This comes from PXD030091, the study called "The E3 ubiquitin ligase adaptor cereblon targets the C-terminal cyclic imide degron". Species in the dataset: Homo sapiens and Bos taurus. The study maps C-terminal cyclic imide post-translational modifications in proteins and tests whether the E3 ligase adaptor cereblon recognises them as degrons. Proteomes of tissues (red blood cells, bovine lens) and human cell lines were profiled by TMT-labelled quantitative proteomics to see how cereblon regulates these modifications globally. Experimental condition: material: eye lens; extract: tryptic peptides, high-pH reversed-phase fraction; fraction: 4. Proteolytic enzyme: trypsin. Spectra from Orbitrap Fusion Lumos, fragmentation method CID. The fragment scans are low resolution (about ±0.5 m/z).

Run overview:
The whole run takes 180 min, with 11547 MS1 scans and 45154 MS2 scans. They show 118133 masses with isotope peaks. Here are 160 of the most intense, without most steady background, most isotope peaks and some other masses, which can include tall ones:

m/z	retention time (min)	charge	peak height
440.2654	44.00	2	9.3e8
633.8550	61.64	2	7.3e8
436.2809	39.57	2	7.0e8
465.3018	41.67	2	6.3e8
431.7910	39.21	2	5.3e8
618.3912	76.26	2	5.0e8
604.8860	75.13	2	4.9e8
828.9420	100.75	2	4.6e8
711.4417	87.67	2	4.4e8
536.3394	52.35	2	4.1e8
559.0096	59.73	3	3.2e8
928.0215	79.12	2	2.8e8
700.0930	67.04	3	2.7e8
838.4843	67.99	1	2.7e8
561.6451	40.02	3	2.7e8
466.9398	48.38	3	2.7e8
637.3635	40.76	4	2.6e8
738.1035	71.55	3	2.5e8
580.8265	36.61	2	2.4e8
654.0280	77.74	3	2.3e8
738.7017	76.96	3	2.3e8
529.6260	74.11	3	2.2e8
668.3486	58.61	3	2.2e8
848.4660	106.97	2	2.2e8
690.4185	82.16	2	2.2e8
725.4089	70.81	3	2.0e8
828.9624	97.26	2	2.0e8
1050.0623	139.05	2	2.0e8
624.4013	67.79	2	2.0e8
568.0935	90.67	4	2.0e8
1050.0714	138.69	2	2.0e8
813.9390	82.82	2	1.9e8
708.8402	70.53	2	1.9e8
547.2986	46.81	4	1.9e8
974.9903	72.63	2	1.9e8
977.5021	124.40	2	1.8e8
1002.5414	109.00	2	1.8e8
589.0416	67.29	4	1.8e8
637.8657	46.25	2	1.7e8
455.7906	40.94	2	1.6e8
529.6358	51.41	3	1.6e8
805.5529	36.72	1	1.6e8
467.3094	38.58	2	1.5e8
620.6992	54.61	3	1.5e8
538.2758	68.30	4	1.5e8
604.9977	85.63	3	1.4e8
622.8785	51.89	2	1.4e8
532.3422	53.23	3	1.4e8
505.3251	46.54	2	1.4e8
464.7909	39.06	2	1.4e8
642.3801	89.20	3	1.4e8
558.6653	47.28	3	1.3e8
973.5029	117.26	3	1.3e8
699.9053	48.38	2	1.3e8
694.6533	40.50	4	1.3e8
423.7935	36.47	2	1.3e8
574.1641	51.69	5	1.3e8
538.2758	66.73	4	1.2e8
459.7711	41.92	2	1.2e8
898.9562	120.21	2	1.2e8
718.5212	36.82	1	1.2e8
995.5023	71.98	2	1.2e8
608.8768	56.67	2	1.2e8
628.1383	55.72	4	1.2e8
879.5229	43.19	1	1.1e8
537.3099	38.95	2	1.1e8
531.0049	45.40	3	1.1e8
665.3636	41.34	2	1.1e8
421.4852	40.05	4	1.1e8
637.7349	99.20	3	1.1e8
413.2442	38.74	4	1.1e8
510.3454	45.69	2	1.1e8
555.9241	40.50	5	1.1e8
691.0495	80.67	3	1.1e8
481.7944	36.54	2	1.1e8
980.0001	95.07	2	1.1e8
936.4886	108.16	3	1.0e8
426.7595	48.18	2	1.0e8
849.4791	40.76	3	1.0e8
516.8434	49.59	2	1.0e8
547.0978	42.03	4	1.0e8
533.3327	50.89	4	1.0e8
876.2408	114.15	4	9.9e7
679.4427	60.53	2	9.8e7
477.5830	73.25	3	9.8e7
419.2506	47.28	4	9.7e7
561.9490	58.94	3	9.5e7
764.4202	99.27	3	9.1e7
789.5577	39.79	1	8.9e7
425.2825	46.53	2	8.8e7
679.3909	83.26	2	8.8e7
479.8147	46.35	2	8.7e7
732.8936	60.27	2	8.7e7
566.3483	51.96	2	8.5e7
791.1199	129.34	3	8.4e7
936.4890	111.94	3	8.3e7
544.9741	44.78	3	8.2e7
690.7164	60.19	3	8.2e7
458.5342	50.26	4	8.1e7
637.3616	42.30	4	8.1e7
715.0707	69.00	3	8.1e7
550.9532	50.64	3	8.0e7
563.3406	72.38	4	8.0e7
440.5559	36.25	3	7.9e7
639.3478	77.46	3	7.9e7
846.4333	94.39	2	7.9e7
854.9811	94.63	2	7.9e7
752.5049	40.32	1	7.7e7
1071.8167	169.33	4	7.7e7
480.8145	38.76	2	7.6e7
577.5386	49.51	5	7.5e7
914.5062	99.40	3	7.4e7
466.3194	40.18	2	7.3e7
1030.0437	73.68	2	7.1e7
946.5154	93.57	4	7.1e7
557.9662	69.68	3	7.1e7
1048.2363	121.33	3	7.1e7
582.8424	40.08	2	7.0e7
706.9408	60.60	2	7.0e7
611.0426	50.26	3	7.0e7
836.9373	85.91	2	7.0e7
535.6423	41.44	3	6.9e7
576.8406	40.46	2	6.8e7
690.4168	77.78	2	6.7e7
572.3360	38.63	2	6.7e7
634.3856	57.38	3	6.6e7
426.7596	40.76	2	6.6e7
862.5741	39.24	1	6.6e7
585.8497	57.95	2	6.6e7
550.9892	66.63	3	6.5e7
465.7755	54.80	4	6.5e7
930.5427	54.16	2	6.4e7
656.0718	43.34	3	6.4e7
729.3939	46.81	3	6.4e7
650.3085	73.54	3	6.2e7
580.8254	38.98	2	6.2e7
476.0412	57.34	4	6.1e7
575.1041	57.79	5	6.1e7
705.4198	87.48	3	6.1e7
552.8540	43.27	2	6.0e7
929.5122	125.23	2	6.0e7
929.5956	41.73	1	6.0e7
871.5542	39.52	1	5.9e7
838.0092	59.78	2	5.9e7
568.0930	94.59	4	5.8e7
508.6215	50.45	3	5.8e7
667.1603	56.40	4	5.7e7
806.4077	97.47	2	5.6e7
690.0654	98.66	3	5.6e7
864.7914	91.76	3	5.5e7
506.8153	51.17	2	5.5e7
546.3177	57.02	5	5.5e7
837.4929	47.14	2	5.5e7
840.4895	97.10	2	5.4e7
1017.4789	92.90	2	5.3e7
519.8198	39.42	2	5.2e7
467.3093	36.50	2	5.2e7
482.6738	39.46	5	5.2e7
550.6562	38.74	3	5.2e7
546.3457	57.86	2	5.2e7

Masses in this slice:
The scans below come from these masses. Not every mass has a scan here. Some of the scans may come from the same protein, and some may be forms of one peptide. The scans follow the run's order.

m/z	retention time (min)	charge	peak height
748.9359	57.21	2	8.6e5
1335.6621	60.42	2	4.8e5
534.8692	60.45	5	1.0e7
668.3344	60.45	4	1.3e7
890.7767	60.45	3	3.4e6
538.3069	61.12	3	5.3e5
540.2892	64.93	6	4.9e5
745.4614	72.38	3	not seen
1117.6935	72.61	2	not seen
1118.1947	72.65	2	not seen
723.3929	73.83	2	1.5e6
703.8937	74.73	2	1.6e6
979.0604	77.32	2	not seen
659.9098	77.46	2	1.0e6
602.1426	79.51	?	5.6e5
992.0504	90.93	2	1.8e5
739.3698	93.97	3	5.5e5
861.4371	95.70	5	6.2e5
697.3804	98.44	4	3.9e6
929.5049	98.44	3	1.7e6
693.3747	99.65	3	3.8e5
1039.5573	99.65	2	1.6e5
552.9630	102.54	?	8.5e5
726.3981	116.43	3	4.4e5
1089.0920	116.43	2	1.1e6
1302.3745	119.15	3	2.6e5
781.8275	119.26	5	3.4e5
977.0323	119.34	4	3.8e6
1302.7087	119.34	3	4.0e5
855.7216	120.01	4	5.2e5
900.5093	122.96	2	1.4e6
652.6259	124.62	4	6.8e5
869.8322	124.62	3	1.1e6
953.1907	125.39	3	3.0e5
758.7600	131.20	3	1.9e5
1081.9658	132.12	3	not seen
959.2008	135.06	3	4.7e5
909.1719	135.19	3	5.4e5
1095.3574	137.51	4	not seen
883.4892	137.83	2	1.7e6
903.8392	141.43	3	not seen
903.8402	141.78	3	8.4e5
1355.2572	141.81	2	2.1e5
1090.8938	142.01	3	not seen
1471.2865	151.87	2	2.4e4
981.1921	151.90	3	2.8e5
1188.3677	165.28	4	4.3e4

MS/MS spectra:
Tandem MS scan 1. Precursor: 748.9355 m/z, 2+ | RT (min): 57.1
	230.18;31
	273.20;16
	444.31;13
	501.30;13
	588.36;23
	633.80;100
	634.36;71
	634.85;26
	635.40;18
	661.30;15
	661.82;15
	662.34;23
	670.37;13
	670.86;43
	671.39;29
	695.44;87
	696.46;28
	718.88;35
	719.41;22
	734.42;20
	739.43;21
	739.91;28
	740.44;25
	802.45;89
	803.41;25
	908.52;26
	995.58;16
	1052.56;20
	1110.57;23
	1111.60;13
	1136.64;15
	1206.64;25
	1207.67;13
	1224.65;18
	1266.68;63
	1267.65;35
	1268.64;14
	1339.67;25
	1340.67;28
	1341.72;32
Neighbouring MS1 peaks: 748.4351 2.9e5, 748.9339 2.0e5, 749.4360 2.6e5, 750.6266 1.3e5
Possible sequences:
#1 [TMT6plex]-MVNLDK[TMT6plex]YR, 0.90
Fragment ions: {"b4-NH3": 670.37, "y3": 695.44, "y3 isotope": 696.46, "precursor-H2O++": 739.91, "b5": 802.45, "b5 isotope": 803.41, "y7": 1136.64}

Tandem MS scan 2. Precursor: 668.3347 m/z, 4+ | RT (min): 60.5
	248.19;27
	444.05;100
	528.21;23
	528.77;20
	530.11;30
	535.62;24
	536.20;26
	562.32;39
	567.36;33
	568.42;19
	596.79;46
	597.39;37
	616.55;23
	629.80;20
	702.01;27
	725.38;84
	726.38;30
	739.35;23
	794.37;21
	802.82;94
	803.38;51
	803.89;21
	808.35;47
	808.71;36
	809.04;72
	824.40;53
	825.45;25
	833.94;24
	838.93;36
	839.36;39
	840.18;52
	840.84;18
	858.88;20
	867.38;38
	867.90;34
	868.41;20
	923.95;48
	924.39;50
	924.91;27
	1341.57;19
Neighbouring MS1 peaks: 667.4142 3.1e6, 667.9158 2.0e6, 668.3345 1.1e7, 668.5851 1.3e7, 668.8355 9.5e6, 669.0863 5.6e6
Possible sequences:
#1 [TMT6plex]-GPDITQQPC[Carbamidomethyl]ARYEAEYGEK[TMT6plex], 0.90
Fragment ions: {"y7++": 528.21, "y11+++": 535.62, "y3": 562.32, "y4": 725.38, "y4 isotope": 726.38, "y11-NH3++ or y11-H2O++": 794.37, "y11++": 802.82, "b12++": 809.04, "b6-NH3": 824.40, "b6-NH3 isotope": 825.45}

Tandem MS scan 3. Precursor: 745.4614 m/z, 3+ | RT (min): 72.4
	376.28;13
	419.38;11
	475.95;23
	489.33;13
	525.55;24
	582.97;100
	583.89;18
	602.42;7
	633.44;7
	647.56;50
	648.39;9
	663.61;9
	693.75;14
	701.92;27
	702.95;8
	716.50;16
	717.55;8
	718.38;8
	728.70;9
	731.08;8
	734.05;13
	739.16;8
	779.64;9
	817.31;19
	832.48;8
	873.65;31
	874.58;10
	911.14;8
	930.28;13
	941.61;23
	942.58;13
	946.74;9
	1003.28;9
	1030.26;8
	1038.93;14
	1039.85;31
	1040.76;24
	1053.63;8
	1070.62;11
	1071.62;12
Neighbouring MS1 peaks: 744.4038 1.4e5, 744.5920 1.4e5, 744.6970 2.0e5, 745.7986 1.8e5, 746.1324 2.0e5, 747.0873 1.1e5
Possible sequences:
#1 [TMT6plex]-LK[TMT6plex]HLVDEPQNLIK[TMT6plex], 0.99
Fragment ions: {"y1": 376.28, "b3++": 419.38, "b4++": 475.95, "y2": 489.33, "b5++": 525.55, "b6++": 582.97, "y3": 602.42, "b7++": 647.56, "y4": 716.50, "y4 isotope": 717.55, "b10++": 817.31, "b11++": 873.65, "b12++": 930.28, "y6": 941.61, "y6 isotope": 942.58, "y12++": 946.74, "y7-NH3": 1053.63, "y7": 1070.62}

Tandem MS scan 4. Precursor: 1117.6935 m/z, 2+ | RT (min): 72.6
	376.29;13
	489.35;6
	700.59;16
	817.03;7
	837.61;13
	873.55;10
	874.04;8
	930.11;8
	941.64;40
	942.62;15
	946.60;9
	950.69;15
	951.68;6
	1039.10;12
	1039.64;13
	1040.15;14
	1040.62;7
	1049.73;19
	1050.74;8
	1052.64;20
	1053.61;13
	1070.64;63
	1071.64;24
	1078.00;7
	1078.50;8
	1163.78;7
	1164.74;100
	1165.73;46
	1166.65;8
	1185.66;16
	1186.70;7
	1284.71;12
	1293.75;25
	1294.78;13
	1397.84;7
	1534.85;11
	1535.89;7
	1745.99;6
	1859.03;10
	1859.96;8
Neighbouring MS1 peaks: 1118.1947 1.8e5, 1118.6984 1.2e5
The same neutral mass as scan 3, at another charge and at about the same time. The peaks in common include scan 3's b10++, b11++, b12++, y1, y2, y6, y7 and y12++.
Possible sequences:
#1 [TMT6plex]-LK[TMT6plex]HLVDEPQNLIK[TMT6plex], 0.99
Fragment ions: {"y1": 376.29, "y2": 489.35, "b2": 700.59, "b10++": 817.03, "b3": 837.61, "b11++": 873.55, "b12++": 930.11, "y6": 941.64, "y6 isotope": 942.62, "y12++": 946.60, "b4": 950.69, "b4 isotope": 951.68, "b5": 1049.73, "b5 isotope": 1050.74, "y7-H2O": 1052.64, "y7": 1070.64, "y7 isotope": 1071.64, "b6": 1164.74, "b6 isotope": 1165.73, "y8": 1185.66, "y8 isotope": 1186.70, "y9": 1284.71, "b7": 1293.75, "b7 isotope": 1294.78, "y10": 1397.84, "y11": 1534.85, "y11 isotope": 1535.89, "b11": 1745.99, "b12": 1859.03, "b12 isotope": 1859.96}

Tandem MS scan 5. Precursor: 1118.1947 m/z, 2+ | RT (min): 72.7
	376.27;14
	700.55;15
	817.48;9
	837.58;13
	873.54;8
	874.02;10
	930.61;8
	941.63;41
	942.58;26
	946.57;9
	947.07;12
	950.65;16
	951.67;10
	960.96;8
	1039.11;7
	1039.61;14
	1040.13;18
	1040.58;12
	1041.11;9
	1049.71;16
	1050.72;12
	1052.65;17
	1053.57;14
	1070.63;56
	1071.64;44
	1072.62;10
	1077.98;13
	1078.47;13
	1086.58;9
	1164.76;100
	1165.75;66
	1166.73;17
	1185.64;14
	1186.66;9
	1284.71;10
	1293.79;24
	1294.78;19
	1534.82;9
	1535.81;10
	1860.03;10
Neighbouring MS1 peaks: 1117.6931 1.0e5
Possible sequences:
#1 [TMT6plex]-LK[TMT6plex]HLVDEPQNLIK[TMT6plex] with an M+1 precursor, 0.99
Fragment ions: {"y1": 376.27, "b2": 700.55, "b3": 837.58, "b11++": 873.54, "y6": 941.63, "y6 isotope": 942.58, "y12++": 947.07, "b4": 950.65, "b4 isotope": 951.67, "b5": 1049.71, "b5 isotope": 1050.72, "y7-H2O": 1052.65, "y7": 1070.63, "y7 isotope": 1071.64, "b6": 1164.76, "b6 isotope": 1165.75, "y8": 1185.64, "y8 isotope": 1186.66, "y9": 1284.71, "b7": 1293.79, "b7 isotope": 1294.78, "y11": 1534.82, "y11 isotope": 1535.81}

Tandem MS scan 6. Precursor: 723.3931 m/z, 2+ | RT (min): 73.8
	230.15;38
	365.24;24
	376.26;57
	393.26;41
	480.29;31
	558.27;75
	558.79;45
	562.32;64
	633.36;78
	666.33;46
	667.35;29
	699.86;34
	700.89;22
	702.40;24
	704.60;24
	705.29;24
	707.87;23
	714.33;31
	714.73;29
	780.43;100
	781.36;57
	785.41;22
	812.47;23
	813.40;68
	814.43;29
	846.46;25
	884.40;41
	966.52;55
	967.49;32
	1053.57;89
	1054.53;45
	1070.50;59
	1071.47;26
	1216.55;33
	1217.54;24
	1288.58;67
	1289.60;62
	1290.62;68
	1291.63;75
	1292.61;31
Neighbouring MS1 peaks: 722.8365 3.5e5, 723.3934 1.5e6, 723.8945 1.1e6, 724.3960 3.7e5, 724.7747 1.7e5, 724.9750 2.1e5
Possible sequences:
#1 [TMT6plex]-YSWFAGEK[TMT6plex], 0.99
Fragment ions: {"a1": 365.24, "y1": 376.26, "b1": 393.26, "b2": 480.29, "y3": 562.32, "y4": 633.36, "b3": 666.33, "precursor-H2O++": 714.33, "y5": 780.43, "y5 isotope": 781.36, "a4": 785.41, "b4": 813.40, "b4 isotope": 814.43, "b5": 884.40, "y6": 966.52, "y6 isotope": 967.49, "y7": 1053.57, "y7 isotope": 1054.53, "b7": 1070.50, "b7 isotope": 1071.47}

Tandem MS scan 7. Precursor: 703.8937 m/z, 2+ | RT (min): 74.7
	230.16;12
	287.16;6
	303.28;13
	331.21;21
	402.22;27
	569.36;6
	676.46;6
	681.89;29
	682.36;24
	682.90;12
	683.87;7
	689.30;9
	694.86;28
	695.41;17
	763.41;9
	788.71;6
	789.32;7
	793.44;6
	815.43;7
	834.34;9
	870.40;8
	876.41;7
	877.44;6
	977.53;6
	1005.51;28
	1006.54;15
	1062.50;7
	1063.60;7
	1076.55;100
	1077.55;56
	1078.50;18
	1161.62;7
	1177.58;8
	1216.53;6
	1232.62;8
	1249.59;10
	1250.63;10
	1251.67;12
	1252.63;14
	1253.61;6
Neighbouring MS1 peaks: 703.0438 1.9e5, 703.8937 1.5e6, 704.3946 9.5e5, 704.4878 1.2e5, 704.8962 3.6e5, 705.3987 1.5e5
Possible sequences:
#1 [TMT6plex]-TPTSFLEGVAR, 0.99
Fragment ions: {"a1": 303.28, "b1": 331.21, "y4": 402.22, "precursor-H2O++": 694.86, "b5": 763.41, "b6": 876.41, "a7": 977.53, "b7": 1005.51, "b7 isotope": 1006.54, "b8": 1062.50, "y10": 1076.55, "y10 isotope": 1077.55, "b9": 1161.62, "b10": 1232.62}

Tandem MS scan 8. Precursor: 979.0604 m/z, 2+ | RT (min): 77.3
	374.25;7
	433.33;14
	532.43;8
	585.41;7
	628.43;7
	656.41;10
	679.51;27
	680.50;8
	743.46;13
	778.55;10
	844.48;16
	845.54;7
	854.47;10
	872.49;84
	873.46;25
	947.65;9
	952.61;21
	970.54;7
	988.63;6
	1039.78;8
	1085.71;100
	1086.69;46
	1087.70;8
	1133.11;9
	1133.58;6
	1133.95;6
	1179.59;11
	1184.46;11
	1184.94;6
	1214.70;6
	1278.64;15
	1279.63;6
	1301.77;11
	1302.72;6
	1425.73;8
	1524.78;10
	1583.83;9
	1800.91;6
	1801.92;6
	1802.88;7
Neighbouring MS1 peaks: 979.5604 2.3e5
Possible sequences:
#1 [TMT6plex]-GSPNASEPPLVFVGK[TMT6plex], 0.99
Fragment ions: {"b2": 374.25, "y2": 433.33, "y3": 532.43, "b4": 585.41, "a5": 628.43, "b5": 656.41, "y4": 679.51, "y4 isotope": 680.50, "b6": 743.46, "y5": 778.55, "a7": 844.48, "b7-H2O": 854.47, "b7": 872.49, "b7 isotope": 873.46, "b8-NH3": 952.61, "y7": 988.63, "y8": 1085.71, "y8 isotope": 1086.69, "b10": 1179.59, "y9": 1214.70, "b11": 1278.64, "b11 isotope": 1279.63, "y10": 1301.77, "y10 isotope": 1302.72, "b12": 1425.73, "b13": 1524.78, "y13": 1583.83}

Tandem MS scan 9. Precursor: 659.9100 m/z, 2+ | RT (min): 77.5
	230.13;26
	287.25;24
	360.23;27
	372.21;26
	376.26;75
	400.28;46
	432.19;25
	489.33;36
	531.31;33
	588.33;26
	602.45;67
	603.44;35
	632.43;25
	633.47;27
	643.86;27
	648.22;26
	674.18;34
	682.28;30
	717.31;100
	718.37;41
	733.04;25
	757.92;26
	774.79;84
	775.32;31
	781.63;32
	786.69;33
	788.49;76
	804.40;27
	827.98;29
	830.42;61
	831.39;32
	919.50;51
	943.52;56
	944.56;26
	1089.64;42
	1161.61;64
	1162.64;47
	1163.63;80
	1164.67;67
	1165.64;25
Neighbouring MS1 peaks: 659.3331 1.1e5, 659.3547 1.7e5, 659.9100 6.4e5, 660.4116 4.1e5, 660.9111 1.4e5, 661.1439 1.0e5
Possible sequences:
#1 [TMT6plex]-GLMGEIIK[TMT6plex], 0.99
Fragment ions: {"b1": 287.25, "a2": 372.21, "y1": 376.26, "b2": 400.28, "y2": 489.33, "b3": 531.31, "b4": 588.33, "y3": 602.45, "y3 isotope": 603.44, "b5": 717.31, "b5 isotope": 718.37, "y5": 788.49, "b6": 830.42, "b6 isotope": 831.39, "y6": 919.50, "b7": 943.52, "b7 isotope": 944.56}

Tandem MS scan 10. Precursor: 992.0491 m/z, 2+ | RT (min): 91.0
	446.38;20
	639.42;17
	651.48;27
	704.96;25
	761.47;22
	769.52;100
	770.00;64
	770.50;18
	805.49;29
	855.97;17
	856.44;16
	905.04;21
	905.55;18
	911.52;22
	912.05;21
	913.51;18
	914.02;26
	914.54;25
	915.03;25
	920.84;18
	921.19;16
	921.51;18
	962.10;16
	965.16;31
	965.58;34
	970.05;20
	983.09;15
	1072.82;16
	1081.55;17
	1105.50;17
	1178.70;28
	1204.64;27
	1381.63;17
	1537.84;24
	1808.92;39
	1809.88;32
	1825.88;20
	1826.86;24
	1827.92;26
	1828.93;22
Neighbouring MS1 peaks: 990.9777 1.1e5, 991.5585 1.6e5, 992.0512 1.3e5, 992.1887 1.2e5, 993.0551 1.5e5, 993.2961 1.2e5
Possible sequences:
#1 [TMT6plex]-TDK[TMT6plex]VFEVMLATDR, 0.99
Fragment ions: {"b2": 446.38, "b7++": 639.42, "b8++": 704.96, "b9++": 761.47, "y11++": 769.52, "y7": 805.49, "b12++": 905.04, "precursor-H2O++": 983.09, "y9": 1081.55, "b6": 1178.70, "y11": 1537.84, "b12": 1808.92, "b12 isotope": 1809.88}

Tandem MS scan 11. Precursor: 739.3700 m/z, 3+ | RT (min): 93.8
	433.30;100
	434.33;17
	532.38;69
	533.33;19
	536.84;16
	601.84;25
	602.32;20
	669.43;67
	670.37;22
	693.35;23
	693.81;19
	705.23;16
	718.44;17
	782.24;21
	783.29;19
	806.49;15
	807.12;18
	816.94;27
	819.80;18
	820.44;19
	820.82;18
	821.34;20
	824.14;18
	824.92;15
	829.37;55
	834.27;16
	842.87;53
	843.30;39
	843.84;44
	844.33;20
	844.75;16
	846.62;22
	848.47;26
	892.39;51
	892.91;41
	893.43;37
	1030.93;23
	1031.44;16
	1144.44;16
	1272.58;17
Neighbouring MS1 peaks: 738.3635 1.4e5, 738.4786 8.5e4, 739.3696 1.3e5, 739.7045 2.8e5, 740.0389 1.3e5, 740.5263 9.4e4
Possible sequences:
#1 [TMT6plex]-EYFC[Carbamidomethyl]WEGAFQHVGK[TMT6plex], 0.90
Fragment ions: {"y2": 433.30, "y2 isotope": 434.33, "y3": 532.38, "y3 isotope": 533.33, "y8++": 536.84, "y4": 669.43, "y4 isotope": 670.37, "b4": 829.37, "b11++": 842.87, "b12++": 892.39, "b6": 1144.44, "b8": 1272.58}

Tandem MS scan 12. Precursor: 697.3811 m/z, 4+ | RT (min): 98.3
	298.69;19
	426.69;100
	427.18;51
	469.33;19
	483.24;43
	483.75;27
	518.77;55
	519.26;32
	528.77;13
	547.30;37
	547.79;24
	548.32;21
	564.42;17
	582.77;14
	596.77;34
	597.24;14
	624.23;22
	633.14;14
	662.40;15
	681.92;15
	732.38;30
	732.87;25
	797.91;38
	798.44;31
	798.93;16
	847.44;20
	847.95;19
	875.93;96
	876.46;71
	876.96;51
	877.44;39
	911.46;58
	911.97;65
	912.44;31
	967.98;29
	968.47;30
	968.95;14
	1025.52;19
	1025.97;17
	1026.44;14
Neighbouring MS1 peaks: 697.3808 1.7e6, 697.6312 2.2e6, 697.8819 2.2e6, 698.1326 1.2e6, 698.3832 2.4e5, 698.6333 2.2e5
Possible sequences:
#1 [TMT6plex]-WAHLDIAGVMTNK[TMT6plex]DEVPYLR, 0.99
Fragment ions: {"b5++": 426.69, "b2-H2O": 469.33, "b6++": 483.24, "b7++": 518.77, "b8++": 547.30, "b9++": 596.77, "b3": 624.23, "b10++": 662.40, "y9++": 681.92, "y10++": 732.38, "y11++": 797.91, "y12++": 847.44, "y13++": 875.93, "y14++": 911.97, "y15++": 968.47, "y16++": 1025.52}

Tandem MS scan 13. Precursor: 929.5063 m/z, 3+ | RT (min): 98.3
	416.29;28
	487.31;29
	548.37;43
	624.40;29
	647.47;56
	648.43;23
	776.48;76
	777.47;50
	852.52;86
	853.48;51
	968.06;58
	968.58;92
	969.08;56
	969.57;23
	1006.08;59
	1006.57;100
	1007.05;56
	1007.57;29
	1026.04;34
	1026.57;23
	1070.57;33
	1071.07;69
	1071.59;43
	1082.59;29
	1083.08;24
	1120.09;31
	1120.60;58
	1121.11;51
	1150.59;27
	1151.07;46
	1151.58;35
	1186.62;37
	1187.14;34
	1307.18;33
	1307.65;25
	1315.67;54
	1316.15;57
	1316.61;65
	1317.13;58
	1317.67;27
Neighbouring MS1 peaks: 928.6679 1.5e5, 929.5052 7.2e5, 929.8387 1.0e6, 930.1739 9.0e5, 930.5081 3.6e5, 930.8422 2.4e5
Possible sequences:
#1 [TMT6plex]-WAHLDIAGVMTNK[TMT6plex]DEVPYLR, 0.90
Fragment ions: {"b1": 416.29, "b2": 487.31, "y4": 548.37, "b3": 624.40, "y5": 647.47, "y5 isotope": 648.43, "y6": 776.48, "y6 isotope": 777.47, "b5": 852.52, "b5 isotope": 853.48, "y15++": 968.06, "b14++": 1006.08, "y16++": 1026.04, "b15++": 1070.57, "b16++": 1120.09, "y18++": 1151.07, "y19++": 1186.62, "b19++": 1307.18}

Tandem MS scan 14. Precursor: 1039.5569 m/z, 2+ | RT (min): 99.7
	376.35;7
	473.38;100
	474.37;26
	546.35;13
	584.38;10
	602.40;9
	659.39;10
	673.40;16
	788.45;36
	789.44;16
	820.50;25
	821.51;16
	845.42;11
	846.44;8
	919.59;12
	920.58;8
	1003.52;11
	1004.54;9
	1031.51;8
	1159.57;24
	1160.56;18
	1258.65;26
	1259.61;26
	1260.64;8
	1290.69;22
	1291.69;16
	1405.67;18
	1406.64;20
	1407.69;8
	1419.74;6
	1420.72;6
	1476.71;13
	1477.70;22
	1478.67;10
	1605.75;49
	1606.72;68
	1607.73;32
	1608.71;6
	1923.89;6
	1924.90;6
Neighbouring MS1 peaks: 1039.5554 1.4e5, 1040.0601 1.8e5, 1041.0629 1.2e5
Possible sequences:
#1 [TMT6plex]-MGQLEGWQVFAEPK[TMT6plex], 0.99
Fragment ions: {"y1": 376.35, "y2": 473.38, "y2 isotope": 474.37, "b3": 546.35, "y3-H2O": 584.38, "y3": 602.40, "b4": 659.39, "y4": 673.40, "b5": 788.45, "b5 isotope": 789.44, "y5": 820.50, "y5 isotope": 821.51, "b6": 845.42, "b6 isotope": 846.44, "y6": 919.59, "y6 isotope": 920.58, "a7": 1003.52, "b7": 1031.51, "b8": 1159.57, "b8 isotope": 1160.56, "b9": 1258.65, "b9 isotope": 1259.61, "y9": 1290.69, "y9 isotope": 1291.69, "b10": 1405.67, "b10 isotope": 1406.64, "y10": 1419.74, "y10 isotope": 1420.72, "b11": 1476.71, "b12": 1605.75}

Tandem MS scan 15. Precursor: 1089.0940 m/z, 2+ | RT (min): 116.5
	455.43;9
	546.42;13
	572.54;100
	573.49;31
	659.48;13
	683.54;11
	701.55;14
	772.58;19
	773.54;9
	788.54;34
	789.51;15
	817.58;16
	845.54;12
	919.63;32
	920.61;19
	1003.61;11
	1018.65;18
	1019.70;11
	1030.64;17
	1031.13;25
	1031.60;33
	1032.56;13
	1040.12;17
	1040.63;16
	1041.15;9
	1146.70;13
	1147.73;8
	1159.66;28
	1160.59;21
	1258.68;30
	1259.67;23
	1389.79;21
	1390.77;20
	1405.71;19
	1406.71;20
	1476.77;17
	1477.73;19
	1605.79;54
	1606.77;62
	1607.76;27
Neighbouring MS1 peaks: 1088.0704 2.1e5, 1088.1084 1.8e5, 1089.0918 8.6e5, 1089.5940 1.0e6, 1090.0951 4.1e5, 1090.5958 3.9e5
Against scan 14, this peptide measures about 99.07 Da heavier. Recurring here: scan 14's b5, b6, b7, b8, b9, b10, b11 and b12. Shifted by that mass: that scan's y2 to 572.54 (y3 here), y3 to 701.55 (y4 here), y4 to 772.58 (y5 here), y5 to 919.63 (y6 here), y6 to 1018.65 (y7 here).
Possible sequences:
#1 [TMT6plex]-MGQLEGWQVFAEPK[TMT6plex]V, 0.99
Fragment ions: {"b3": 546.42, "y3": 572.54, "y3 isotope": 573.49, "b4": 659.48, "y4-H2O": 683.54, "y4": 701.55, "y5": 772.58, "y5 isotope": 773.54, "b5": 788.54, "b5 isotope": 789.51, "b6": 845.54, "y6": 919.63, "y6 isotope": 920.61, "y7": 1018.65, "y7 isotope": 1019.70, "b14++": 1030.64, "b7": 1031.60, "b7 isotope": 1032.56, "y8": 1146.70, "y8 isotope": 1147.73, "b8": 1159.66, "b8 isotope": 1160.59, "b9": 1258.68, "b9 isotope": 1259.67, "y10": 1389.79, "y10 isotope": 1390.77, "b10": 1405.71, "b10 isotope": 1406.71, "b11": 1476.77, "b11 isotope": 1477.73, "b12": 1605.79, "b12 isotope": 1606.77}

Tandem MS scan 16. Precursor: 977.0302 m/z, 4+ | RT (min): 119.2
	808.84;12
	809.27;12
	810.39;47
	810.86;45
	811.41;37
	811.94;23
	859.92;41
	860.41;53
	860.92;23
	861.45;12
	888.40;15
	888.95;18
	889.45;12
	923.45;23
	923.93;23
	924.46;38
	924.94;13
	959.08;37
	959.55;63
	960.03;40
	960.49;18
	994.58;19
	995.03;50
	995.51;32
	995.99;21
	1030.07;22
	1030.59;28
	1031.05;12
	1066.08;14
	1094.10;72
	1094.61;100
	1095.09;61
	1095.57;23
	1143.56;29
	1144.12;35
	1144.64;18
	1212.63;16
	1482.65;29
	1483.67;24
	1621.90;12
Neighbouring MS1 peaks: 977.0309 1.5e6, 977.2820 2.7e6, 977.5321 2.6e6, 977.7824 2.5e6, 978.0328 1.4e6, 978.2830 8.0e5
Possible sequences:
#1 [TMT6plex]-MGYAAEAPYDAIHVGAAAPVVPQALIDQLK[TMT6plex]PGGR, 0.90
Fragment ions: {"y22+++": 808.84, "b13++": 810.39, "b14++": 860.41, "b15++": 888.40, "b7": 923.45, "b16++": 923.93, "b17++": 959.55, "y17++": 994.58, "y18++": 1030.59, "y19++": 1066.08, "y20++": 1094.61, "y21++": 1144.12, "y9": 1212.63, "b12": 1482.65, "b12 isotope": 1483.67, "y13": 1621.90}

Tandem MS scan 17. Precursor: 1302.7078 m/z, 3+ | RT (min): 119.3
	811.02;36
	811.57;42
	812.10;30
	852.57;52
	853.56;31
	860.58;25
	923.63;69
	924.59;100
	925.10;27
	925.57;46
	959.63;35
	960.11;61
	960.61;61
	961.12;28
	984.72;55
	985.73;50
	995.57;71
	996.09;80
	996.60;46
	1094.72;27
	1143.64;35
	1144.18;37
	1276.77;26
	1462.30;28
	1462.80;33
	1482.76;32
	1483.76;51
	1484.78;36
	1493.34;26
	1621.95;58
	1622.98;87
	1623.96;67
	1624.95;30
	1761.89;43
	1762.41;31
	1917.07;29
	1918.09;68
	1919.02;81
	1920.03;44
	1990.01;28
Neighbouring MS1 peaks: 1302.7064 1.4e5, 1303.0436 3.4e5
Possible sequences:
#1 [TMT6plex]-MGYAAEAPYDAIHVGAAAPVVPQALIDQLK[TMT6plex]PGGR with an M+1 precursor, 0.45
Fragment ions: {"y13++": 811.57, "b6": 852.57, "b6 isotope": 853.56, "b7": 923.63, "b17++": 959.63, "y7": 984.72, "y21++": 1143.64, "b12": 1482.76, "y13": 1621.95, "b17": 1918.09, "b17 isotope": 1919.02}

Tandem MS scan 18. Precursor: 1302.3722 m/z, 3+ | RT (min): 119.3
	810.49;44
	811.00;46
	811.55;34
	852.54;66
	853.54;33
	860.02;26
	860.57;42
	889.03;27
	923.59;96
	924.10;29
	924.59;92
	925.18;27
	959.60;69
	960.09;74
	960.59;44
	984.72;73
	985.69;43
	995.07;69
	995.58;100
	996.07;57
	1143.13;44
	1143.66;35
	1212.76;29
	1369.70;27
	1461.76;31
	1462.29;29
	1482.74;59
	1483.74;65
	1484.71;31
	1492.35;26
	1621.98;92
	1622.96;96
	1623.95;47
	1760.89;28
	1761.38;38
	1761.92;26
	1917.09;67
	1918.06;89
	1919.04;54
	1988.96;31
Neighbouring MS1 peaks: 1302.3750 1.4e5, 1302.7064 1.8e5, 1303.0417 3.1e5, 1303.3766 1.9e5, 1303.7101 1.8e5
The same neutral mass as scan 16, at another charge and at about the same time. The peaks in common include scan 16's b7, b12, b13++, b14++, b16++, b17++, y13 and y21++.
Possible sequences:
#1 [TMT6plex]-MGYAAEAPYDAIHVGAAAPVVPQALIDQLK[TMT6plex]PGGR, 0.90
Fragment ions: {"b13++": 810.49, "b6": 852.54, "b6 isotope": 853.54, "b14++": 860.02, "b7": 923.59, "b16++": 924.10, "b17++": 959.60, "y7": 984.72, "y7 isotope": 985.69, "y21++": 1143.66, "b11": 1369.70, "b12": 1482.74, "b12 isotope": 1483.74, "y13": 1621.98, "y13 isotope": 1622.96, "b30++": 1760.89, "b17": 1918.06, "b17 isotope": 1919.04, "b18": 1988.96}

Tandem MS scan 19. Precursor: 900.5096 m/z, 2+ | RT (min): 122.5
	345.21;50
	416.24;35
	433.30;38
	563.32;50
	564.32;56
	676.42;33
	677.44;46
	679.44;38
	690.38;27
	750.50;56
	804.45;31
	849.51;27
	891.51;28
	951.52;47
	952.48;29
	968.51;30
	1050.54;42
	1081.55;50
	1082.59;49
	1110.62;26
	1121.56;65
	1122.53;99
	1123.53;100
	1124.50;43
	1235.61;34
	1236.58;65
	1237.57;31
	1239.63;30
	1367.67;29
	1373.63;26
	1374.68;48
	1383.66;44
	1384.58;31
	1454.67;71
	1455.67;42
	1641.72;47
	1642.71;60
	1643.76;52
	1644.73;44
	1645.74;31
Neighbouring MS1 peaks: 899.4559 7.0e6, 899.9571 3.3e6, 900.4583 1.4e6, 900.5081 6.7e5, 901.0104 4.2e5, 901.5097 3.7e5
Possible sequences:
#1 [TMT6plex]-TVMENFVAFVGK[TMT6plex], 0.99
Fragment ions: {"y2": 433.30, "y4": 679.44, "b4": 690.38, "y5": 750.50, "b5": 804.45, "y6": 849.51, "precursor-H2O++": 891.51, "b6": 951.52, "b6 isotope": 952.48, "b7": 1050.54, "y8": 1110.62, "b8": 1121.56, "y9": 1239.63, "b10": 1367.67}

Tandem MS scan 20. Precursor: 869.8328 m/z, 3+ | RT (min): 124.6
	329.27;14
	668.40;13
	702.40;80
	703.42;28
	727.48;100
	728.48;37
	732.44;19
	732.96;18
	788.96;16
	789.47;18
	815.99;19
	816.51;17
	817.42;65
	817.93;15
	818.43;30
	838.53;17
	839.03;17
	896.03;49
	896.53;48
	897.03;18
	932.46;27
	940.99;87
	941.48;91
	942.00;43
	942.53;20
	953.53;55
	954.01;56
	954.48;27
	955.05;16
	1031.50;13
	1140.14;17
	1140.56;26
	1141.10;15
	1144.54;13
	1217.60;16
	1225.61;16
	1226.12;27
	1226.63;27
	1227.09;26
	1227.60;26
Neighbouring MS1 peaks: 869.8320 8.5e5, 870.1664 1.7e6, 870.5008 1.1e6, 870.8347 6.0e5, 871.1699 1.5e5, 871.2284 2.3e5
Possible sequences:
#1 [TMT6plex]-VIGIDHIK[TMT6plex]ELVDDSINNVR, 0.99
Fragment ions: {"b1": 329.27, "b8++": 668.40, "y6": 702.40, "y6 isotope": 703.42, "b5": 727.48, "b5 isotope": 728.48, "b9++": 732.44, "b10++": 789.47, "y12++": 815.99, "y7": 817.42, "b11++": 838.53, "b12++": 896.03, "y8": 932.46, "y14++": 941.48, "b13++": 954.01, "y9": 1031.50, "y18++": 1140.56, "y10": 1144.54, "b18++": 1217.60}

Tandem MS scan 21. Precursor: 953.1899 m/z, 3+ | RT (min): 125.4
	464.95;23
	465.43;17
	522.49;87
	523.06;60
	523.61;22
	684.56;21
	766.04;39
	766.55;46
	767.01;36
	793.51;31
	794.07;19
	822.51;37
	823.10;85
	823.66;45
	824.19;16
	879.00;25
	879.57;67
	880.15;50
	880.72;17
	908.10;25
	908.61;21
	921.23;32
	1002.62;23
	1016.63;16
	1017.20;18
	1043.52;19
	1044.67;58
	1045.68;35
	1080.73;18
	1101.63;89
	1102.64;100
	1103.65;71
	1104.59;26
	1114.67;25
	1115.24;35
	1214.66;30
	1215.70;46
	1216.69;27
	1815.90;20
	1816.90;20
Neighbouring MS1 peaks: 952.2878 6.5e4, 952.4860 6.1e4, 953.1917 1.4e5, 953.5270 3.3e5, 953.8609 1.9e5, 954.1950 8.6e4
Possible sequences:
#1 [TMT6plex]-EK[TMT6plex]PDDPLNYLIGGC[Carbamidomethyl]AGGLILGAR, 0.90
Fragment ions: {"b4++": 464.95, "b5++": 522.49, "y11++": 523.06, "b8++": 684.56, "b9++": 766.04, "b10++": 822.51, "b11++": 879.00, "b5": 1043.52, "y11": 1044.67, "y11 isotope": 1045.68, "y12": 1101.63, "y13": 1214.66}

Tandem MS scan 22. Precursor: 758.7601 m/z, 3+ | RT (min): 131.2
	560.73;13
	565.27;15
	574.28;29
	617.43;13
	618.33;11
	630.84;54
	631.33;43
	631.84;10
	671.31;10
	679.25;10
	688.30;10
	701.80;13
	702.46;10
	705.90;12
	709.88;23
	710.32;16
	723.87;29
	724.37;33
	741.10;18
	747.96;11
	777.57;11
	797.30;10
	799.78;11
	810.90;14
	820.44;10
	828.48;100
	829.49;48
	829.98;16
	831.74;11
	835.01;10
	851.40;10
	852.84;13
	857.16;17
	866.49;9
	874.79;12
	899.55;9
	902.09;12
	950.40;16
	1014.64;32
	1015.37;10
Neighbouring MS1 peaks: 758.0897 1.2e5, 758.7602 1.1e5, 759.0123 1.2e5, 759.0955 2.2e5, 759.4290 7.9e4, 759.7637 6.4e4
Possible sequences:
#1 [TMT6plex]-GNEFVFSHLWPLIEK[TMT6plex], 0.90
Fragment ions: {"b8++": 574.28, "b9++": 630.84, "b10++": 724.37, "y5": 828.48, "y5 isotope": 829.49, "y6": 1014.64}

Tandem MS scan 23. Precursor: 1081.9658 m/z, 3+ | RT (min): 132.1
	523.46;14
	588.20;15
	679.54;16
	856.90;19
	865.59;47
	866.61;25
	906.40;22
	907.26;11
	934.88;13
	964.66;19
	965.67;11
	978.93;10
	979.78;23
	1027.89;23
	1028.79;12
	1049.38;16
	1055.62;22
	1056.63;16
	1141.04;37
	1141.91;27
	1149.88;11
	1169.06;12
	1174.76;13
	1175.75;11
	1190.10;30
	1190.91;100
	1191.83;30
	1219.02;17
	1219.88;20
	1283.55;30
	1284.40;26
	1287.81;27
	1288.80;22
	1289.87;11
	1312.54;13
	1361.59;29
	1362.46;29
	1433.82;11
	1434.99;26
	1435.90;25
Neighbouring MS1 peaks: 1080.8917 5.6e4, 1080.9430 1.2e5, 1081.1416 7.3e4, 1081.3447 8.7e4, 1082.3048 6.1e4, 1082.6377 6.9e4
Possible sequences:
#1 [TMT6plex]-VHVPQVTLALPGAQAVGGELLVGEGVFK[TMT6plex], 0.90
Fragment ions: {"y2": 523.46, "b9++": 588.20, "y4": 679.54, "b15++": 856.90, "y6": 865.59, "b16++": 906.40, "b17++": 934.88, "y7": 964.66, "y7 isotope": 965.67, "b19++": 1027.89, "b21++": 1141.04, "b9": 1174.76, "b9 isotope": 1175.75, "b22++": 1190.10, "y9": 1190.91, "y9 isotope": 1191.83, "b23++ or y23-H2O++": 1219.02, "b24++": 1283.55, "b10": 1287.81, "b10 isotope": 1288.80, "b26++": 1361.59, "y12": 1433.82, "b27++": 1434.99}

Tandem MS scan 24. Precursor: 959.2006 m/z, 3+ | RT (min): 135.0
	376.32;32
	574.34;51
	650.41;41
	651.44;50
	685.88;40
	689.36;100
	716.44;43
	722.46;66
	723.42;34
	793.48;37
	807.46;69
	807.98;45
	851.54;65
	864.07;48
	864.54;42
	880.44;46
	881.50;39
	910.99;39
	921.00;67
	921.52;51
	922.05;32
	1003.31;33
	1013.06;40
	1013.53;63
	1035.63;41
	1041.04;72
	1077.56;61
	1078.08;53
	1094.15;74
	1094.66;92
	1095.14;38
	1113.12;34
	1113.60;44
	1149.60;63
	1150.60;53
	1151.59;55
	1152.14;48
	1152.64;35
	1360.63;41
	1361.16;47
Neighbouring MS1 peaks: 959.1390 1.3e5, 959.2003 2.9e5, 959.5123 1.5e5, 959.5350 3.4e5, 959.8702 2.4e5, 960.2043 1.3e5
Possible sequences:
#1 [TMT6plex]-GATDDK[TMT6plex]GPVAGWINALEAFQK[TMT6plex], 0.99
Fragment ions: {"y1": 376.32, "b4": 574.34, "b9++": 650.41, "y3": 651.44, "b10++": 685.88, "b5": 689.36, "y4": 722.46, "y4 isotope": 723.42, "b12++": 807.46, "y5": 851.54, "b13++ or y20+++": 864.07, "b14++": 921.00, "b16++": 1013.53, "y7": 1035.63, "b17++": 1077.56, "y16++": 1094.15, "b18++": 1113.60, "y8": 1149.60, "y8 isotope": 1150.60, "y17++": 1151.59}

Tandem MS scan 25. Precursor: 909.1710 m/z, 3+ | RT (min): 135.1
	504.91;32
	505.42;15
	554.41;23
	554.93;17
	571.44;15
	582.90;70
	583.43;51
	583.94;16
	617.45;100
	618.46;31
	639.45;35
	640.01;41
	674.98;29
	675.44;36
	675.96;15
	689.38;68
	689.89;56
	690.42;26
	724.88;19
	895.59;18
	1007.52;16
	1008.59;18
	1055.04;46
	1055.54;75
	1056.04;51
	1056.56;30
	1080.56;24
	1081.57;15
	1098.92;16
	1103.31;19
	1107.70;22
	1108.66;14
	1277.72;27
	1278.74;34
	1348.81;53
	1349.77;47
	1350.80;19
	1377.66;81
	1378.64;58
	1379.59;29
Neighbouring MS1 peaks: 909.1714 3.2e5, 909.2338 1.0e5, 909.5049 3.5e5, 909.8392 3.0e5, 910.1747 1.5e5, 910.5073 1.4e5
Possible sequences:
#1 [TMT6plex]-LDLPINIVGLAPLC[Carbamidomethyl]ENM[Oxidation]PSGK[TMT6plex], 0.90
Fragment ions: {"b8++ or b3-NH3": 554.41, "b3": 571.44, "y4": 617.45, "y4 isotope": 618.46, "b10++": 639.45, "b11++": 674.98, "y10++": 689.38, "y11++": 724.88, "b6": 895.59, "y7": 1007.52, "b7": 1008.59, "b17++": 1055.54, "b8": 1107.70, "b8 isotope": 1108.66, "b10": 1277.72, "b11": 1348.81, "b11 isotope": 1349.77, "y10": 1377.66, "y10 isotope": 1378.64}

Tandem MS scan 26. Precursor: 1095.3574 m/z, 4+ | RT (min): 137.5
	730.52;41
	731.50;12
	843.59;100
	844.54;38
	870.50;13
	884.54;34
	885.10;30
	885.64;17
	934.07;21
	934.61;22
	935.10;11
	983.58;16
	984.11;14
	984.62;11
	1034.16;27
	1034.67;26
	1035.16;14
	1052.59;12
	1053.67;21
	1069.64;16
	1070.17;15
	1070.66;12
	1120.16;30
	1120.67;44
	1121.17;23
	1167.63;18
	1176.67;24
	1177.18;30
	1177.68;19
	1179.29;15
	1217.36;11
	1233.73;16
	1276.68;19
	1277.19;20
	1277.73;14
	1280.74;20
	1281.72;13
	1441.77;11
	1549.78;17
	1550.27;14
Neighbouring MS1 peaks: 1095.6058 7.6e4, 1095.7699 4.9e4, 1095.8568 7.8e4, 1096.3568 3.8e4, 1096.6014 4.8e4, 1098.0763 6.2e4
Possible sequences:
#1 [TMT6plex]-VGSAADIPINISETDLSLLTATVVPPSGREEPC[Carbamidomethyl]LLK[TMT6plex]R with an M+1 precursor, 0.35
Fragment ions: {"b6": 730.52, "b6 isotope": 731.50, "b7": 843.59, "b7 isotope": 844.54, "y13++": 884.54, "y14++": 934.07, "y15++": 983.58, "y16++": 1034.16, "b9": 1053.67, "b19++": 1070.17, "y18++": 1120.16, "b10": 1167.63, "y19++": 1176.67, "y30+++": 1179.29, "y21++": 1277.19, "b11": 1280.74, "b11 isotope": 1281.72, "y24++": 1441.77, "y26++": 1549.78}

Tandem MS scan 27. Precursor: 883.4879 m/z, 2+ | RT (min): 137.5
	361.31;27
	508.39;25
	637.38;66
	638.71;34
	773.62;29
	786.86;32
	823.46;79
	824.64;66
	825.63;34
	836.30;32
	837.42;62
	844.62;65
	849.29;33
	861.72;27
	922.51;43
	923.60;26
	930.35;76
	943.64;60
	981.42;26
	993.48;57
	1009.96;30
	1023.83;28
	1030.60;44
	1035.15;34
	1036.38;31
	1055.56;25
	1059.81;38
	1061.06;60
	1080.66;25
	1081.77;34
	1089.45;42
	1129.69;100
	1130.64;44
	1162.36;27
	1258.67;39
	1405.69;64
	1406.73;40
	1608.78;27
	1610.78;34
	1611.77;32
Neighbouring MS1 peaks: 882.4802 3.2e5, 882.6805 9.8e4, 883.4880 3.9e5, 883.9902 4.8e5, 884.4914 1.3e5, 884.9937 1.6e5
Possible sequences:
#1 [TMT6plex]-MFEGEVASLTAILR, 0.99
Fragment ions: {"b1": 361.31, "b2": 508.39, "b3": 637.38, "y7": 773.62, "b5": 823.46, "y8": 844.62, "b6": 922.51, "b6 isotope": 923.60, "y9": 943.64, "b7": 993.48, "y10-NH3": 1055.56, "b8": 1080.66, "y11": 1129.69, "y11 isotope": 1130.64, "y12": 1258.67, "y13": 1405.69, "y13 isotope": 1406.73}

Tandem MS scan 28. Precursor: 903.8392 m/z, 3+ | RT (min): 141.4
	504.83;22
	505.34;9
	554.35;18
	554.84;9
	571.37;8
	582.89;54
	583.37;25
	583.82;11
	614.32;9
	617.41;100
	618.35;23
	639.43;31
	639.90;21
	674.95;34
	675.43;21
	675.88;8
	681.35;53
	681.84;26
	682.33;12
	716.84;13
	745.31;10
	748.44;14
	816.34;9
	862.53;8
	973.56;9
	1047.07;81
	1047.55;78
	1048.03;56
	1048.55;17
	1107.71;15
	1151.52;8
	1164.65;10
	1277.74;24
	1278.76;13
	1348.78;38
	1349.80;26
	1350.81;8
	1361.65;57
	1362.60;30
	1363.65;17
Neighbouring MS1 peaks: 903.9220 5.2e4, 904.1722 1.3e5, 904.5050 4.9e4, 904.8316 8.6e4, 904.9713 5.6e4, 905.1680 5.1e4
Compared with scan 25, the neutral mass is about 16.00 Da lighter. Shared peaks include scan 25's b3, b8, b10, b10++, b11, b11++ and y4. Shifted by that mass, divided by the ion's charge: that scan's b17++ to 1047.07, y10 to 1361.65, y10++ to 681.35, y11++ to 716.84.
Possible sequences:
#1 [TMT6plex]-LDLPINIVGLAPLC[Carbamidomethyl]ENMPSGK[TMT6plex], 0.90
Fragment ions: {"b7++": 504.83, "b8++ or b3-NH3": 554.35, "b3": 571.37, "b9++": 582.89, "y4": 617.41, "y4 isotope": 618.35, "b10++": 639.43, "b11++": 674.95, "y10++": 681.35, "y11++": 716.84, "y5": 748.44, "y6": 862.53, "b17++": 1047.07, "b8": 1107.71, "y8": 1151.52, "b9": 1164.65, "b10": 1277.74, "b10 isotope": 1278.76, "b11": 1348.78, "b11 isotope": 1349.80, "y10": 1361.65, "y10 isotope": 1362.60}

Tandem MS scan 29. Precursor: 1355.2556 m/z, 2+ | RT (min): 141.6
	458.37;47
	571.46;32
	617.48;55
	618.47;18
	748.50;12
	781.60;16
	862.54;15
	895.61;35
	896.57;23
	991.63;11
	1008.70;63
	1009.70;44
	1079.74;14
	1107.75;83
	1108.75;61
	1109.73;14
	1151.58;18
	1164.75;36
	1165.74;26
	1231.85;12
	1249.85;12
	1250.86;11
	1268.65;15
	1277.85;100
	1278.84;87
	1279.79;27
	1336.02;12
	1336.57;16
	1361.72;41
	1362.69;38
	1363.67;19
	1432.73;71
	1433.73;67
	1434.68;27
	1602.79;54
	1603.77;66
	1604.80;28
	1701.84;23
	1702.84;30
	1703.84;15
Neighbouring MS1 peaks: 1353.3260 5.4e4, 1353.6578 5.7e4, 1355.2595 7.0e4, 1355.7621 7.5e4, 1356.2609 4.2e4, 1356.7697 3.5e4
Same neutral mass as scan 28, at another charge and at about the same time. The peaks in common include that scan's b8, b9, b10, y4, y5, y6, y8 and y10.
Possible sequences:
#1 [TMT6plex]-LDLPINIVGLAPLC[Carbamidomethyl]ENMPSGK[TMT6plex], 0.99
Fragment ions: {"b2": 458.37, "b3": 571.46, "y4": 617.48, "y4 isotope": 618.47, "y5": 748.50, "b5": 781.60, "y6": 862.54, "b6": 895.61, "b6 isotope": 896.57, "b7-NH3 or y7": 991.63, "b7": 1008.70, "b7 isotope": 1009.70, "a8": 1079.74, "b8": 1107.75, "b8 isotope": 1108.75, "y8": 1151.58, "b9": 1164.75, "b9 isotope": 1165.74, "a10": 1249.85, "b10": 1277.85, "b10 isotope": 1278.84, "y10": 1361.72, "y10 isotope": 1362.69, "y11": 1432.73, "y11 isotope": 1433.73, "y13": 1602.79, "y13 isotope": 1603.77, "y14": 1701.84}

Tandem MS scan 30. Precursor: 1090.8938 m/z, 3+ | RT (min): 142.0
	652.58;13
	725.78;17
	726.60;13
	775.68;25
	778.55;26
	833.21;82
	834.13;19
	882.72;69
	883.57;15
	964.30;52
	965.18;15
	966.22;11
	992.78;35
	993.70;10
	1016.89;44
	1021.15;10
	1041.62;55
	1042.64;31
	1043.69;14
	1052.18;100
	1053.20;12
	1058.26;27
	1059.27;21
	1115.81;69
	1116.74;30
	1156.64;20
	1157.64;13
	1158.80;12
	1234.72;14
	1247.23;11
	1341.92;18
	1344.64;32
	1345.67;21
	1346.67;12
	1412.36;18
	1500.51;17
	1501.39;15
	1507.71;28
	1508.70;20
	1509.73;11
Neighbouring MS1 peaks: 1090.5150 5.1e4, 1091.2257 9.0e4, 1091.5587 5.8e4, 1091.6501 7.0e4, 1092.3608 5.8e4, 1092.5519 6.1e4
Possible sequences:
#1 [TMT6plex]-QLGLHPNWQFVDVYGMDPELLSMVPR, 0.90
Fragment ions: {"b9++": 652.58, "b11++": 775.68, "b5": 778.55, "b12++": 833.21, "b13++": 882.72, "b14++": 964.30, "b15++": 992.78, "y9": 1041.62, "y9 isotope": 1042.64, "b16++": 1058.26, "b17++": 1115.81, "y10": 1156.64, "y21++": 1247.23, "b21++": 1341.92, "y12": 1344.64, "y12 isotope": 1345.67, "b24++": 1500.51, "y13": 1507.71, "y13 isotope": 1508.70}

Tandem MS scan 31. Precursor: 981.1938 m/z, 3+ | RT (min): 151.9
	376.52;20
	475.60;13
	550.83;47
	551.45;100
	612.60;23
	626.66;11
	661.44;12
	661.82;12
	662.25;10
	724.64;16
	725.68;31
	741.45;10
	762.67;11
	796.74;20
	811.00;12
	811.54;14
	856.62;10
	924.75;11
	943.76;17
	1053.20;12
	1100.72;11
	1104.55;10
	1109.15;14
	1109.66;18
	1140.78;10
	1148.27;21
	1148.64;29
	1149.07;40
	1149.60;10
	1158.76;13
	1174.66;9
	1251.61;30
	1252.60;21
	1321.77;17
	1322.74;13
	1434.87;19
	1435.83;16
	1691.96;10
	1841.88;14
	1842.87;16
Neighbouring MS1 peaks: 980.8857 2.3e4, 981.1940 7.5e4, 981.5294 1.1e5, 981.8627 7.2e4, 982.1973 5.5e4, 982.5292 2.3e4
Possible sequences:
#1 [TMT6plex]-GLVLIAFSQYLQQC[Trioxidation]PFDEHVK[TMT6plex], 0.90
Fragment ions: {"y1": 376.52, "y2": 475.60, "y7++": 550.83, "y3 or b4": 612.60, "y8++": 626.66, "b10++": 661.82, "y4-NH3": 724.64, "b5": 725.68, "y4": 741.45, "b6": 796.74, "y11++": 811.00, "y5": 856.62, "b7": 943.76, "y7": 1100.72, "y16++": 1109.15, "b9-H2O": 1140.78, "b9": 1158.76, "y8": 1251.61, "y8 isotope": 1252.60, "b10": 1321.77, "b10 isotope": 1322.74, "b11": 1434.87, "b11 isotope": 1435.83, "b14": 1841.88, "b14 isotope": 1842.87}

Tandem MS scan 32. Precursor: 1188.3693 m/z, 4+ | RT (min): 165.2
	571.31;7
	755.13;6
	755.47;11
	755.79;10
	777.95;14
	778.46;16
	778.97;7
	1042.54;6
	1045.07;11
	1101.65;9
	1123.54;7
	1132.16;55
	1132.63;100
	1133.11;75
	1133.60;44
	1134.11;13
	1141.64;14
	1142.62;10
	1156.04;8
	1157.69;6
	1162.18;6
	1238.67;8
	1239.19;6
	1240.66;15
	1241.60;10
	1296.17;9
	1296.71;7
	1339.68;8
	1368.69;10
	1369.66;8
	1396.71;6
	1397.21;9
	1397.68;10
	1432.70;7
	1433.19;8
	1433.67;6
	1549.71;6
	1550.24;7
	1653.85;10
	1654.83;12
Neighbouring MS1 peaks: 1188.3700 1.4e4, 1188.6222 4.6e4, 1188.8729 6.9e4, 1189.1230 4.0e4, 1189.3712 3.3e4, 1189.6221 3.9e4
Possible sequences:
#1 [TMT6plex]-GSTPEAAAQVVQWVSFADSDIVPPASTWVFPTLGIMHHN[Deamidated]K[TMT6plex], 0.45
#2 [TMT6plex]-GSTPEAAAQVVQWVSFADSDIVPPASTWVFPTLGIMHHNK[TMT6plex] with an M+1 precursor, 0.20
Fragment ions (best match): {"b10++": 571.31, "b13++": 777.95, "b9": 1042.54, "b10-H2O": 1123.54, "y18++": 1132.16, "b10": 1141.64, "b10 isotope": 1142.62, "y20++": 1238.67, "b11": 1240.66, "b11 isotope": 1241.60, "y21++": 1296.17, "y22++": 1339.68, "b12": 1368.69, "b12 isotope": 1369.66, "y23++": 1397.21, "y24++": 1432.70, "y26++": 1549.71, "b14": 1653.85, "b14 isotope": 1654.83}

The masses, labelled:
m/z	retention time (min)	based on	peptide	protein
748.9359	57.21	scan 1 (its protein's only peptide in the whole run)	[TMT6plex]-MVNLDK[TMT6plex]YR	GPX4 (rests on one peptide)
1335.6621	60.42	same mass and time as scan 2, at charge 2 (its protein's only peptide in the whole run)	[TMT6plex]-GPDITQQPC[Carbamidomethyl]ARYEAEYGEK[TMT6plex]	CFAP54 (rests on one peptide)
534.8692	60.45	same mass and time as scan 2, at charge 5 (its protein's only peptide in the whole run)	[TMT6plex]-GPDITQQPC[Carbamidomethyl]ARYEAEYGEK[TMT6plex]	CFAP54 (rests on one peptide)
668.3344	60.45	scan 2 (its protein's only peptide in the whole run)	[TMT6plex]-GPDITQQPC[Carbamidomethyl]ARYEAEYGEK[TMT6plex]	CFAP54 (rests on one peptide)
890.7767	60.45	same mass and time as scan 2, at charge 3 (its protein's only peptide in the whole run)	[TMT6plex]-GPDITQQPC[Carbamidomethyl]ARYEAEYGEK[TMT6plex]	CFAP54 (rests on one peptide)
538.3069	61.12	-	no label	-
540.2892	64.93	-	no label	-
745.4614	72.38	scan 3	[TMT6plex]-LK[TMT6plex]HLVDEPQNLIK[TMT6plex]	ALB
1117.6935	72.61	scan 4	[TMT6plex]-LK[TMT6plex]HLVDEPQNLIK[TMT6plex]	ALB
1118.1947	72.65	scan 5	[TMT6plex]-LK[TMT6plex]HLVDEPQNLIK[TMT6plex] with an M+1 precursor	ALB
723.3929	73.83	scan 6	[TMT6plex]-YSWFAGEK[TMT6plex]	GSTM3
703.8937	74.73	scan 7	[TMT6plex]-TPTSFLEGVAR	NDUFA11
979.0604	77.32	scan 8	[TMT6plex]-GSPNASEPPLVFVGK[TMT6plex]	LAP3
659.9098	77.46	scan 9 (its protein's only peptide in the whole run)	[TMT6plex]-GLMGEIIK[TMT6plex]	NME1-2 (rests on one peptide)
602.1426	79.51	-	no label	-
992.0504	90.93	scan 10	[TMT6plex]-TDK[TMT6plex]VFEVMLATDR	PCMT1
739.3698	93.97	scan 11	[TMT6plex]-EYFC[Carbamidomethyl]WEGAFQHVGK[TMT6plex]	EEF1G
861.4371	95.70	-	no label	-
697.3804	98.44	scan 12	[TMT6plex]-WAHLDIAGVMTNK[TMT6plex]DEVPYLR	LAP3
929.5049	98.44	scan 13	[TMT6plex]-WAHLDIAGVMTNK[TMT6plex]DEVPYLR	LAP3
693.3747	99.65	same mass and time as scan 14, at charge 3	[TMT6plex]-MGQLEGWQVFAEPK[TMT6plex]	NDUFA11
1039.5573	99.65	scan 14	[TMT6plex]-MGQLEGWQVFAEPK[TMT6plex]	NDUFA11
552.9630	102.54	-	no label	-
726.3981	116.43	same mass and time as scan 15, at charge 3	[TMT6plex]-MGQLEGWQVFAEPK[TMT6plex]V	NDUFA11
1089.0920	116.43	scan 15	[TMT6plex]-MGQLEGWQVFAEPK[TMT6plex]V	NDUFA11
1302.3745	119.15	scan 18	[TMT6plex]-MGYAAEAPYDAIHVGAAAPVVPQALIDQLK[TMT6plex]PGGR	PCMT1
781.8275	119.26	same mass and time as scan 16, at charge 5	[TMT6plex]-MGYAAEAPYDAIHVGAAAPVVPQALIDQLK[TMT6plex]PGGR	PCMT1
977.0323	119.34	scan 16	[TMT6plex]-MGYAAEAPYDAIHVGAAAPVVPQALIDQLK[TMT6plex]PGGR	PCMT1
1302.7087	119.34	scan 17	[TMT6plex]-MGYAAEAPYDAIHVGAAAPVVPQALIDQLK[TMT6plex]PGGR with an M+1 precursor (only a guess)	PCMT1, if the peptide is right
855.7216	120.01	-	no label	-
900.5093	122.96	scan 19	[TMT6plex]-TVMENFVAFVGK[TMT6plex]	a variant or close relative of ALB
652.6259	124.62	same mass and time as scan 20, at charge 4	[TMT6plex]-VIGIDHIK[TMT6plex]ELVDDSINNVR	PCMT1
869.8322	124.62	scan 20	[TMT6plex]-VIGIDHIK[TMT6plex]ELVDDSINNVR	PCMT1
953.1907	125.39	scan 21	[TMT6plex]-EK[TMT6plex]PDDPLNYLIGGC[Carbamidomethyl]AGGLILGAR	NDUFA11
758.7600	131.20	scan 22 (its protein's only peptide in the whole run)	[TMT6plex]-GNEFVFSHLWPLIEK[TMT6plex]	IAH1 (rests on one peptide)
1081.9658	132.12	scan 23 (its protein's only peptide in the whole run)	[TMT6plex]-VHVPQVTLALPGAQAVGGELLVGEGVFK[TMT6plex]	PRX (rests on one peptide)
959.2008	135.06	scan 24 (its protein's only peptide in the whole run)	[TMT6plex]-GATDDK[TMT6plex]GPVAGWINALEAFQK[TMT6plex]	CNDP2 (rests on one peptide)
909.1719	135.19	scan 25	[TMT6plex]-LDLPINIVGLAPLC[Carbamidomethyl]ENM[Oxidation]PSGK[TMT6plex]	LAP3
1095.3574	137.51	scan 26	[TMT6plex]-VGSAADIPINISETDLSLLTATVVPPSGREEPC[Carbamidomethyl]LLK[TMT6plex]R with an M+1 precursor (only a guess)	FLNA, if the peptide is right
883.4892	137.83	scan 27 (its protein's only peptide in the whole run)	[TMT6plex]-MFEGEVASLTAILR	FN3KRP (rests on one peptide)
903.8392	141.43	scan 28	[TMT6plex]-LDLPINIVGLAPLC[Carbamidomethyl]ENMPSGK[TMT6plex]	LAP3
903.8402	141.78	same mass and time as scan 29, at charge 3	[TMT6plex]-LDLPINIVGLAPLC[Carbamidomethyl]ENMPSGK[TMT6plex]	LAP3
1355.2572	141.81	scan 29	[TMT6plex]-LDLPINIVGLAPLC[Carbamidomethyl]ENMPSGK[TMT6plex]	LAP3
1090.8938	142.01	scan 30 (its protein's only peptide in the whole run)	[TMT6plex]-QLGLHPNWQFVDVYGMDPELLSMVPR	UCHL3 (rests on one peptide)
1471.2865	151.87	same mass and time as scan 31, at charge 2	[TMT6plex]-GLVLIAFSQYLQQC[Trioxidation]PFDEHVK[TMT6plex]	ALB
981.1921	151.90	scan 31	[TMT6plex]-GLVLIAFSQYLQQC[Trioxidation]PFDEHVK[TMT6plex]	ALB
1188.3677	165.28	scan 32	[TMT6plex]-GSTPEAAAQVVQWVSFADSDIVPPASTWVFPTLGIMHHN[Deamidated]K[TMT6plex] (only a guess)	EEF1G, if the peptide is right

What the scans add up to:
- Scans 3, 4, 5, 19 and 31: 3 peptides of Albumin (ALB, P02769) or of its close relatives.
- Scans 7, 14, 15 and 21: 4 peptides of NADH dehydrogenase [ubiquinone] 1 alpha subcomplex subunit 11 (NDUFA11, Q8HXG6). These scans cover residues 45-55, 82-104 and 127-141 of its 141 residues.
- Scans 8, 12, 13, 25, 28 and 29: 3 peptides of Cytosol aminopeptidase (LAP3, P00727). These scans cover residues 268-282, 322-342 and 477-496 of its 519 residues.
- Scans 10, 16, 18 and 20: 3 peptides of Protein-L-isoaspartate(D-aspartate) O-methyltransferase (PCMT1, P15246). These scans cover residues 25-37, 106-124 and 145-178 of its 227 residues. Scan 17 may belong here too.